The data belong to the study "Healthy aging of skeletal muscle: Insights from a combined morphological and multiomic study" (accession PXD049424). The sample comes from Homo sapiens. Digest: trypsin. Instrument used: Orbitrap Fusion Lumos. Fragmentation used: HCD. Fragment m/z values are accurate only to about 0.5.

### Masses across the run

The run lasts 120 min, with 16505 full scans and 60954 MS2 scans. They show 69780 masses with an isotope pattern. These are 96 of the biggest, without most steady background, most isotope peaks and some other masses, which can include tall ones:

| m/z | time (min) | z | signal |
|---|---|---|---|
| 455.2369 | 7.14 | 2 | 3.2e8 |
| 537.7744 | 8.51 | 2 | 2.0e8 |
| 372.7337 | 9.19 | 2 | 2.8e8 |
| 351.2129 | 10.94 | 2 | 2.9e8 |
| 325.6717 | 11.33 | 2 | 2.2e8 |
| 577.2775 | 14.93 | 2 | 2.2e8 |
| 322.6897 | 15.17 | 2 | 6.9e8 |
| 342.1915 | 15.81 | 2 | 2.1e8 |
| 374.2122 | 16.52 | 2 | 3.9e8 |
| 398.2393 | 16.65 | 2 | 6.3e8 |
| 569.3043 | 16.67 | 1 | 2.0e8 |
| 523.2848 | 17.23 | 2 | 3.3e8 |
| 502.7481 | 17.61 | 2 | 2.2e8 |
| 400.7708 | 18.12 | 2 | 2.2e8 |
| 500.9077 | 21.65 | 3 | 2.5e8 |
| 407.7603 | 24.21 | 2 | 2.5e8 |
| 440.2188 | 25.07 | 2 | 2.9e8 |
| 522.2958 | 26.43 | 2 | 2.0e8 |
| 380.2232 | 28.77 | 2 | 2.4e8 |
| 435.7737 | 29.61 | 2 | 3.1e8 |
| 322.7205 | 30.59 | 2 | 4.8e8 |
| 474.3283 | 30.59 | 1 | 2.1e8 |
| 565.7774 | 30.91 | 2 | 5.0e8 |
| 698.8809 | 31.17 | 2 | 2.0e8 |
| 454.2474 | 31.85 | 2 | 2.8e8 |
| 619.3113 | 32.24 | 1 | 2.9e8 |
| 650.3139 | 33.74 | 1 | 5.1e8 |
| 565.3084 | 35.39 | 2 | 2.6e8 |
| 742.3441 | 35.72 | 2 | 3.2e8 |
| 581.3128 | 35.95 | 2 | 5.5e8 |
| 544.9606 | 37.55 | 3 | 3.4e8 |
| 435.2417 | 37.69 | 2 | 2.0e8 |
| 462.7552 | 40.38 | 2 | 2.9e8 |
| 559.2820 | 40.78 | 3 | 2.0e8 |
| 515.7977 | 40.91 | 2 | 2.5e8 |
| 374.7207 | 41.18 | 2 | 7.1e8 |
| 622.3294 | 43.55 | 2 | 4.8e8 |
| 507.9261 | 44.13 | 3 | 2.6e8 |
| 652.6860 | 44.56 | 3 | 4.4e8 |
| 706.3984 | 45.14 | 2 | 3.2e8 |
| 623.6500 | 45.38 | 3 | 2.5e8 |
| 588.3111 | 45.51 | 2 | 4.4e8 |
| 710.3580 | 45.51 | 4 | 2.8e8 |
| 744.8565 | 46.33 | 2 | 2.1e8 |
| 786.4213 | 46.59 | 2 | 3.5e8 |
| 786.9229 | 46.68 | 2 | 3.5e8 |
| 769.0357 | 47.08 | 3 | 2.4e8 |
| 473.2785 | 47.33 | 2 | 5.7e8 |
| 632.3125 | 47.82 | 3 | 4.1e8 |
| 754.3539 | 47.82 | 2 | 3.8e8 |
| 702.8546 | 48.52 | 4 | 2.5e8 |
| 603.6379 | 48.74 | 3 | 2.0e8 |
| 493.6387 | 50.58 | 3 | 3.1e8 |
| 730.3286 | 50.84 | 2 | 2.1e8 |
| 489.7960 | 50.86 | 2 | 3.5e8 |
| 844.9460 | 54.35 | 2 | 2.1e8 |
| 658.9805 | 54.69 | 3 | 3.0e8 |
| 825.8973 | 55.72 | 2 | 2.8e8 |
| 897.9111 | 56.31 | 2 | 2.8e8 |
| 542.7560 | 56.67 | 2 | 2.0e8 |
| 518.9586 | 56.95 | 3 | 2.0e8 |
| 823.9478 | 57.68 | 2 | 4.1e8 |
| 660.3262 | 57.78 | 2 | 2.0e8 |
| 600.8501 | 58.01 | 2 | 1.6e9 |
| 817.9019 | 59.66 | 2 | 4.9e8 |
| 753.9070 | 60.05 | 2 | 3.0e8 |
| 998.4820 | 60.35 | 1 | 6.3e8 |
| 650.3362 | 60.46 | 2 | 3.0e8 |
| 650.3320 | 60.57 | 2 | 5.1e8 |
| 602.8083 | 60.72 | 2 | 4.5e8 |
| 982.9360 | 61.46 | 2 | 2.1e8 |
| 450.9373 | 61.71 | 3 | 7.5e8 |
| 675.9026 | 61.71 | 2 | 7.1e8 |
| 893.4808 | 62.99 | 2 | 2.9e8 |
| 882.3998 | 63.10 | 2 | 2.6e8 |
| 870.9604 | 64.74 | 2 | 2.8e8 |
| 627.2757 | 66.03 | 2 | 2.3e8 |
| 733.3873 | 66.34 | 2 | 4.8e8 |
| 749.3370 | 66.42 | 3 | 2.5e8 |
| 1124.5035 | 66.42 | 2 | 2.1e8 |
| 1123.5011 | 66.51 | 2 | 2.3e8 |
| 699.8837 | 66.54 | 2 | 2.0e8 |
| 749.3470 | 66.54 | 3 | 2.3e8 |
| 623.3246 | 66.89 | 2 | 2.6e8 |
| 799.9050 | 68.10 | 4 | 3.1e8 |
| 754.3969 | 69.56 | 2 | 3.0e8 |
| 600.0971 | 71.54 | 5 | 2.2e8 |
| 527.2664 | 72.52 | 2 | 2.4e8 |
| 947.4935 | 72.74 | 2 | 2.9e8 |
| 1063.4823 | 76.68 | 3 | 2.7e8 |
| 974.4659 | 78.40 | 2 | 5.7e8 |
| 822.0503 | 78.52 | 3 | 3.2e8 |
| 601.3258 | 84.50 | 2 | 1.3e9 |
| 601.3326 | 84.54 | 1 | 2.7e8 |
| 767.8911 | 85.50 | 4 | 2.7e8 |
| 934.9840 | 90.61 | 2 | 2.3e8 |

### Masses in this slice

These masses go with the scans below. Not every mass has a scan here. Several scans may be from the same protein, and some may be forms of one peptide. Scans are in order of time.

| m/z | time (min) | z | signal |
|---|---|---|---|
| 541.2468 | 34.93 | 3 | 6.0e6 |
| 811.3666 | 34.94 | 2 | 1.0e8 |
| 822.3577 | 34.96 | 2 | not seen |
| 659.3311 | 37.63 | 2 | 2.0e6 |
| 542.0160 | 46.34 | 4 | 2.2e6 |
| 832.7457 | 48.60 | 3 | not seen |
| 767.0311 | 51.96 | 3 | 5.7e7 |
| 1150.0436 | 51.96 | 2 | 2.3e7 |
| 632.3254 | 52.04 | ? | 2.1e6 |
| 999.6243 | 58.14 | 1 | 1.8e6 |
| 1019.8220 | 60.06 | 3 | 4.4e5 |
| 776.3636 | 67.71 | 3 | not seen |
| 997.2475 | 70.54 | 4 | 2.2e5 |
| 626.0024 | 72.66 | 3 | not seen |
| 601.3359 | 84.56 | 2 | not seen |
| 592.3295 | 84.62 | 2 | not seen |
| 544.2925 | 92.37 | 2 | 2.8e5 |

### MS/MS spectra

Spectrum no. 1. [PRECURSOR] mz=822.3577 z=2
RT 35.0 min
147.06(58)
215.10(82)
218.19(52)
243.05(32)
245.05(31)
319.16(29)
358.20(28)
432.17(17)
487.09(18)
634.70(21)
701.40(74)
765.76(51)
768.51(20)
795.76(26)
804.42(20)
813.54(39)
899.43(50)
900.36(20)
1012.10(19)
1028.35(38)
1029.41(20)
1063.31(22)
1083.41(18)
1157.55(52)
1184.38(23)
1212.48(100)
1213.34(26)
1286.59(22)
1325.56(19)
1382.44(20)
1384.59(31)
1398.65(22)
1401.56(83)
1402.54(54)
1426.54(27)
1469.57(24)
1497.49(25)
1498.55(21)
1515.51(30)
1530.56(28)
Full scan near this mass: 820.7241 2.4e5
Proposed peptide: no peptide assigned

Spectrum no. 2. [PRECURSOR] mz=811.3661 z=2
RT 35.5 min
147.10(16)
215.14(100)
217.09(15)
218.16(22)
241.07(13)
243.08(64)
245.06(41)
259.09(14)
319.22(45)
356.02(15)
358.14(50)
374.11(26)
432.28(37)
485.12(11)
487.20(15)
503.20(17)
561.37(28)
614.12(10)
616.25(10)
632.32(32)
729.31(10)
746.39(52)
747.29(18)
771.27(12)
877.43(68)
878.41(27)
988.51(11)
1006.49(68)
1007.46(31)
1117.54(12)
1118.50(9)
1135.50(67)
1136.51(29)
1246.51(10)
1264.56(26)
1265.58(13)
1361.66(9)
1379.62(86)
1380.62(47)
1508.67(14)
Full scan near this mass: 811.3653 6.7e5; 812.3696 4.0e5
Proposed peptide: LEDEEEMNAELTAK - 0.99
Ion assignments: 147.10 = y1, 218.16 = y2, 319.22 = y3, 432.28 = y4, 561.37 = y5, 632.32 = y6, 746.39 = y7, 374.11 = y7^2+, 877.43 = y8, 1006.49 = y9, 1135.50 = y10, 1264.56 = y11, 1379.62 = y12, 1508.67 = y13, 243.08 = b2, 358.14 = b3, 487.20 = b4, 616.25 = b5, 729.31 = y7-NH3, 988.51 = y9-H2O, 1117.54 = y10-H2O, 1246.51 = y11-H2O, 1361.66 = y12-H2O, 215.14 = a2, 747.29 = y7 isotope, 878.41 = y8 isotope, 1007.46 = y9 isotope, 1136.51 = y10 isotope, 1265.58 = y11 isotope, 1380.62 = y12 isotope

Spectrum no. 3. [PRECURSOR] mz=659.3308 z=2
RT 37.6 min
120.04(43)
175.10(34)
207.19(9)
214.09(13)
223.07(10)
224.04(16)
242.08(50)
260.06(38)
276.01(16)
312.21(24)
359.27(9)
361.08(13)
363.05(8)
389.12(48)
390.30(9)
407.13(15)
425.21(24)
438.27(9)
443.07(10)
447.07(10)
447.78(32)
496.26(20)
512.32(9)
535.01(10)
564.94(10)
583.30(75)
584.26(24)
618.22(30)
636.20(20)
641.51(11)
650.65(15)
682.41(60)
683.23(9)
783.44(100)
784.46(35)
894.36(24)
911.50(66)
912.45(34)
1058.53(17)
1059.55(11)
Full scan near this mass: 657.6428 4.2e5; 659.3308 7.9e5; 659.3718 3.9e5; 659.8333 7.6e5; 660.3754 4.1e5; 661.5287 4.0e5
Proposed peptide: [Formyl]-GSSFQTVSALHR - 0.90
Ion assignments: 175.10 = y1, 312.21 = y2, 425.21 = y3, 496.26 = y4, 583.30 = y5, 682.41 = y6, 783.44 = y7, 911.50 = y8, 1058.53 = y9, 260.06 = b3, 407.13 = b4, 636.20 = b6, 894.36 = y8-NH3, 242.08 = b3-H2O, 389.12 = b4-H2O, 618.22 = b6-H2O, 120.04 = immonium F, 390.30 = b4-H2O isotope, 584.26 = y5 isotope, 683.23 = y6 isotope, 784.46 = y7 isotope, 912.45 = y8 isotope, 1059.55 = y9 isotope

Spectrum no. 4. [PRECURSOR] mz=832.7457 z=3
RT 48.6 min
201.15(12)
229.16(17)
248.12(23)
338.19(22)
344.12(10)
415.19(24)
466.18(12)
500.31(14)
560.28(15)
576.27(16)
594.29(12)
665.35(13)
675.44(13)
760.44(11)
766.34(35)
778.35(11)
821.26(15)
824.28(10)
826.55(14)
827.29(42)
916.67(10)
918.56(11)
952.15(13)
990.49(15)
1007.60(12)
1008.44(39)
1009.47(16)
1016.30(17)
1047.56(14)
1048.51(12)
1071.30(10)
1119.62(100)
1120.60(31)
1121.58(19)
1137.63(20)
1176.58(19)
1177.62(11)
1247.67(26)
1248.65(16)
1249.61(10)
Proposed peptide: EAHQQALDDLQAEEDKVNTLTK - 0.99
Ion assignments: 248.12 = y2, 675.44 = y6, 918.56 = y8, 1047.56 = y9, 1176.58 = y10, 1247.67 = y11, 916.67 = y16^2+, 1016.30 = y18^2+, 766.34 = y20^3+, 201.15 = b2, 338.19 = b3, 466.18 = b4, 594.29 = b5, 665.35 = b6, 778.35 = b7, 1008.44 = b9, 344.12 = y3-NH3, 990.49 = b9-H2O, 576.27 = y5 or b5-H2O, 952.15 = y17^2+ or b17-H2O^2+, 1009.47 = b9 isotope, 1177.62 = y10 isotope, 1248.65 = y11 isotope

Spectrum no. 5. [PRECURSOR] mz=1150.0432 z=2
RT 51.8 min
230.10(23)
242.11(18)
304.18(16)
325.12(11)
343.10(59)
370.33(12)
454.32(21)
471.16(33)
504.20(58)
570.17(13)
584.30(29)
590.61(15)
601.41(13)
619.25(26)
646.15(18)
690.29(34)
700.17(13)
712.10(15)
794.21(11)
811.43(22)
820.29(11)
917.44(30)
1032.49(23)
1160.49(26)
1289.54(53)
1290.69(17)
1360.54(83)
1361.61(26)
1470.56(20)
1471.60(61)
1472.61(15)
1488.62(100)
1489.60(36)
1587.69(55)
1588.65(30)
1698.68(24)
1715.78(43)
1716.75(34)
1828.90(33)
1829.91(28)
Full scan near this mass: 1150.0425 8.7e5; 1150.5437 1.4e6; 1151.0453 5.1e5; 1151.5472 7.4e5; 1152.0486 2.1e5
Proposed peptide: NDLQLQVQAEQDNLADAEER - 0.99
Ion assignments: 304.18 = y2, 504.20 = y4, 619.25 = y5, 690.29 = y6, 917.44 = y8, 1032.49 = y9, 1160.49 = y10, 1289.54 = y11, 1360.54 = y12, 1488.62 = y13, 1587.69 = y14, 1715.78 = y15, 1828.90 = y16, 230.10 = b2, 343.10 = b3, 471.16 = b4, 584.30 = b5, 811.43 = b7, 1470.56 = y13-H2O, 1471.60 = y13-NH3, 1698.68 = y15-NH3, 325.12 = b3-H2O, 454.32 = b4-NH3, 794.21 = y14^2+ or b7-NH3, 1290.69 = y11 isotope, 1361.61 = y12 isotope, 1472.61 = y13-NH3 isotope, 1489.60 = y13 isotope, 1588.65 = y14 isotope, 1716.75 = y15 isotope, 1829.91 = y16 isotope

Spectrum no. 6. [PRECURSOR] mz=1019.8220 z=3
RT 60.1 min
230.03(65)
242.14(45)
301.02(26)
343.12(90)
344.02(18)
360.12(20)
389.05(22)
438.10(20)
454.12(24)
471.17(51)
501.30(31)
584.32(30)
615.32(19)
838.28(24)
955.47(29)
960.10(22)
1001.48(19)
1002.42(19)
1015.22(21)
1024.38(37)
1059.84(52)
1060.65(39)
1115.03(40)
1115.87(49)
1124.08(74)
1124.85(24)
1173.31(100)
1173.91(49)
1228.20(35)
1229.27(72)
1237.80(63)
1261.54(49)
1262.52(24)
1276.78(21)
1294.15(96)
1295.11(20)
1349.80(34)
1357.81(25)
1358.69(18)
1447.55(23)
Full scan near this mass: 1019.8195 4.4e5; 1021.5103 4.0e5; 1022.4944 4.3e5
Against scan 5, this peptide measures about 758.37 Da heavier. The peaks in common include that scan's b2, b3, b4 and b5.
Proposed peptide: NDLQLQVQAEQDN[Deamidated]LADAEERC[Carbamidomethyl]DQLIK - 0.65; NDLQLQVQAEQ[Deamidated]DNLADAEERC[Carbamidomethyl]DQLIK - 0.25
The peaks do not settle the modification site.
Ion assignments (first sequence): 501.30 = y4, 1261.54 = y10, 1447.55 = y12, 838.28 = y14^2+, 960.10 = y16^2+, 1024.38 = y17^2+, 1059.84 = y18^2+, 1124.08 = y19^2+, 1173.31 = y20^2+, 1237.80 = y21^2+, 1294.15 = y22^2+, 230.03 = b2, 343.12 = b3, 471.17 = b4, 584.32 = b5, 242.14 = y2-H2O, 454.12 = b4-NH3, 1262.52 = y10 isotope

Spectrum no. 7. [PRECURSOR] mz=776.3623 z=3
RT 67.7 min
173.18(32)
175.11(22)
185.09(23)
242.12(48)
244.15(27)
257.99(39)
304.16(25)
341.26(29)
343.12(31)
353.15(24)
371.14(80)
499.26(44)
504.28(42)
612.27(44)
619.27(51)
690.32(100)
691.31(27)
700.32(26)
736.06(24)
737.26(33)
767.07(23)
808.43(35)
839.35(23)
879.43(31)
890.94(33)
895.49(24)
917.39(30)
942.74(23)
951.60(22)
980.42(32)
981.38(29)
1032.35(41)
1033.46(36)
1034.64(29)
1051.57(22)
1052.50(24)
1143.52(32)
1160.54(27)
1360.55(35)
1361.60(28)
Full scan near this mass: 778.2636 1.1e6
Compared with scan 5, this peptide measures about 27.99 Da heavier. The peaks in common include that scan's y2, y4, y5, y6, y8, y9, y10 and y12. Moved by the same mass: scan 5's b2 to 257.99, b3 to 371.14, b4 to 499.26, b5 to 612.27, b7 to 839.35.
Proposed peptide: [Formyl]-NDLQLQVQAEQDNLADAEER - 0.85
Ion assignments: 175.11 = y1, 304.16 = y2, 504.28 = y4, 619.27 = y5, 690.32 = y6, 917.39 = y8, 1032.35 = y9, 1160.54 = y10, 1360.55 = y12, 257.99 = b2, 371.14 = b3, 499.26 = b4, 612.27 = b5, 839.35 = b7, 353.15 = b3-H2O, 343.12 = a3, 691.31 = y6 isotope, 1361.60 = y12 isotope

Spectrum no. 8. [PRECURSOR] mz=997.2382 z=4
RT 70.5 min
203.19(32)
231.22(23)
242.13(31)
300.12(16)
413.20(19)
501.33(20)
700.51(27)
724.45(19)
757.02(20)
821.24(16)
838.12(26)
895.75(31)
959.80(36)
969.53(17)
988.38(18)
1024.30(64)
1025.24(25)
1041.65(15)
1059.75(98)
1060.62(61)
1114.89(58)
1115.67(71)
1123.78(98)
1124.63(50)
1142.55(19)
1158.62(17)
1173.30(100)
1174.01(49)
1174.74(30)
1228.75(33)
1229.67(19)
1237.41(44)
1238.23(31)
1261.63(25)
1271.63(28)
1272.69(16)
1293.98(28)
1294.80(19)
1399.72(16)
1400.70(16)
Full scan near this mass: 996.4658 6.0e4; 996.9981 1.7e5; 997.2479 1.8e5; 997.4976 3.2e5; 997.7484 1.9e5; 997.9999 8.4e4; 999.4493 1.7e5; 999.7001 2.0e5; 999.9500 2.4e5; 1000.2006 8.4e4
Proposed peptide: MVSLLQEKNDLQLQVQAEQDN[Deamidated]LADAEERC[Carbamidomethyl]DQLIK - 0.40; MVSLLQEKNDLQLQVQAEQ[Deamidated]DNLADAEERC[Carbamidomethyl]DQLIK - 0.30; MVSLLQEKNDLQLQVQ[Deamidated]AEQDNLADAEERC[Carbamidomethyl]DQLIK - 0.05; MVSLLQEKNDLQLQ[Deamidated]VQAEQDNLADAEERC[Carbamidomethyl]DQLIK - 0.05
The peaks do not settle the modification site.
Ion assignments (first sequence): 501.33 = y4, 1261.63 = y10, 724.45 = y12^2+, 1024.30 = y17^2+, 1059.75 = y18^2+, 1123.78 = y19^2+, 1173.30 = y20^2+, 1237.41 = y21^2+, 1293.98 = y22^2+, 231.22 = b2, 1158.62 = b10, 1271.63 = b11, 1399.72 = b12, 700.51 = b12^2+, 757.02 = b13^2+, 821.24 = b14^2+, 242.13 = y2-H2O, 1228.75 = y21-H2O^2+, 300.12 = b3-H2O, 413.20 = b4-H2O, 203.19 = a2, 1142.55 = y29-H2O^3+ or y29-NH3^3+, 1272.69 = b11 isotope, 1400.70 = b12 isotope

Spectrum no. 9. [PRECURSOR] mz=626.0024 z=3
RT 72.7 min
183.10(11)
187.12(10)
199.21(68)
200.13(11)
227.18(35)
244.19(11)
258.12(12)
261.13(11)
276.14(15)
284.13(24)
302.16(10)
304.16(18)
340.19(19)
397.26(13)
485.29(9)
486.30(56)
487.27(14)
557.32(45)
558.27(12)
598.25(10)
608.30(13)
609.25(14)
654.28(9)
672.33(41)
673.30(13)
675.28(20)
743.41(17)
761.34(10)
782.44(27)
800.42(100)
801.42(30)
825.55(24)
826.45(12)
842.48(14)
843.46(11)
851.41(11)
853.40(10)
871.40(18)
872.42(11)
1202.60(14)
Proposed peptide: unassigned

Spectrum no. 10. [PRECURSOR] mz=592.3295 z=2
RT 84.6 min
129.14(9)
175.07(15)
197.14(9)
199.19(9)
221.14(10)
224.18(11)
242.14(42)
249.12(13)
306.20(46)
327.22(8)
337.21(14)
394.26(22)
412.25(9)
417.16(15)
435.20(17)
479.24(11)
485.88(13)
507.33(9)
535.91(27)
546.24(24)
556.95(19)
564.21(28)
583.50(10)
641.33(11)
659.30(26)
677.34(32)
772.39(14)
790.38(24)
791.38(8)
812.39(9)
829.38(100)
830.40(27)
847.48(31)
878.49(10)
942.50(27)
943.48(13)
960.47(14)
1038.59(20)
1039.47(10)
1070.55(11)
Proposed peptide: no reliable match

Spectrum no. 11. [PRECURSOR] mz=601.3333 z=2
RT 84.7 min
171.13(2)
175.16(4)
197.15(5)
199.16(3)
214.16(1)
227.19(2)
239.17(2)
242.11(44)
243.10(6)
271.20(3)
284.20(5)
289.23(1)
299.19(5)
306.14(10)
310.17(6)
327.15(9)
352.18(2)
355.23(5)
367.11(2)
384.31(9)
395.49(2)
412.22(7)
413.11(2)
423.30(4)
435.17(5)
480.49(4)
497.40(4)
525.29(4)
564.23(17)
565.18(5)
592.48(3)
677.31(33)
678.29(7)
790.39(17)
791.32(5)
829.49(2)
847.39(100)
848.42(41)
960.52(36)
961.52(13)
Proposed peptide: AGLLGLLEEMR - 0.99
Ion assignments: 175.16 = y1, 306.14 = y2, 435.17 = y3, 564.23 = y4, 677.31 = y5, 790.39 = y6, 847.39 = y7, 960.52 = y8, 242.11 = b3, 355.23 = b4, 412.22 = b5, 525.29 = b6, 829.49 = y7-H2O, 214.16 = a3, 327.15 = a4, 384.31 = a5, 497.40 = a6, 592.48 = prec-H2O^2+, 413.11 = b5 isotope, 565.18 = y4 isotope, 678.29 = y5 isotope, 791.32 = y6 isotope, 848.42 = y7 isotope, 961.52 = y8 isotope

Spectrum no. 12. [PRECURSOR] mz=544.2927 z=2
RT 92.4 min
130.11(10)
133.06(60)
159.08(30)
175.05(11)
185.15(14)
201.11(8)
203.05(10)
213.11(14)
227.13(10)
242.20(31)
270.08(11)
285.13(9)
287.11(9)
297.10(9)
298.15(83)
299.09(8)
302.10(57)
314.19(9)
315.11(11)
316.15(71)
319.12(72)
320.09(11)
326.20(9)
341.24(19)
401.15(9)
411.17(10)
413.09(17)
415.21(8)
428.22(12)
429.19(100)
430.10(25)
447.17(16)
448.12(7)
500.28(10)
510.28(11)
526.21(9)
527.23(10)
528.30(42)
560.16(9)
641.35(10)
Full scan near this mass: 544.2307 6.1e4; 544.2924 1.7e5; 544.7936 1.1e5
Proposed peptide: DSLLVIQWN - 0.99
Ion assignments: 133.06 = y1, 319.12 = y2, 447.17 = y3, 560.16 = y4, 203.05 = b2, 316.15 = b3, 528.30 = b5, 641.35 = b6, 302.10 = y2-NH3, 298.15 = b3-H2O, 411.17 = b4-H2O, 510.28 = b5-H2O, 175.05 = a2, 500.28 = a5, 429.19 = b4 or y3-H2O, 159.08 = immonium W

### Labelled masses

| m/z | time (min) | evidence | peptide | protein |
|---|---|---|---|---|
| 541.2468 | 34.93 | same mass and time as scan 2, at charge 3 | LEDEEEMNAELTAK | MYH7 (or a close relative) |
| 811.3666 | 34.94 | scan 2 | LEDEEEMNAELTAK | MYH7 (or a close relative) |
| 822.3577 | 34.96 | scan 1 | unknown | - |
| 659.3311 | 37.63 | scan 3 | [Formyl]-GSSFQTVSALHR | MYH7 (or a close relative) |
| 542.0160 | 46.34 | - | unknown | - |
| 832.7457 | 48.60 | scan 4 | EAHQQALDDLQAEEDKVNTLTK | MYH7 |
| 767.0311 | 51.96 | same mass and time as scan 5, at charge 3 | NDLQLQVQAEQDNLADAEER | MYH7 |
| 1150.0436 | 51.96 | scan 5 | NDLQLQVQAEQDNLADAEER | MYH7 |
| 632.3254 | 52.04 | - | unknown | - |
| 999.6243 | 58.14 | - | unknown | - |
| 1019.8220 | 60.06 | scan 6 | NDLQLQVQAEQDN[Deamidated]LADAEERC[Carbamidomethyl]DQLIK (site uncertain) | MYH7 |
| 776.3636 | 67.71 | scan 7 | [Formyl]-NDLQLQVQAEQDNLADAEER | MYH7 |
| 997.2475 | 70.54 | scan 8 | MVSLLQEKNDLQLQVQAEQDN[Deamidated]LADAEERC[Carbamidomethyl]DQLIK (only a guess) | MYH7, if the peptide is right |
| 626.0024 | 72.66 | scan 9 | unknown | - |
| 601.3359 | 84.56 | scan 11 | AGLLGLLEEMR | MYH7 (or a close relative) |
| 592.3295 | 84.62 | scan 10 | unknown | - |
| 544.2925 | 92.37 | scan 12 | DSLLVIQWN | MYH7 |

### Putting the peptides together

- Scans 2, 3, 4, 5, 6, 7, 11 and 12: 7 peptides of Myosin-7 (MYH7, P12883). These scans cover residues 641-652, 767-777, 809-817, 885-910, 926-939 and 1001-1022 of its 1935 residues. 3 of the peptides could also come from a close relative. Scan 8 may belong here too.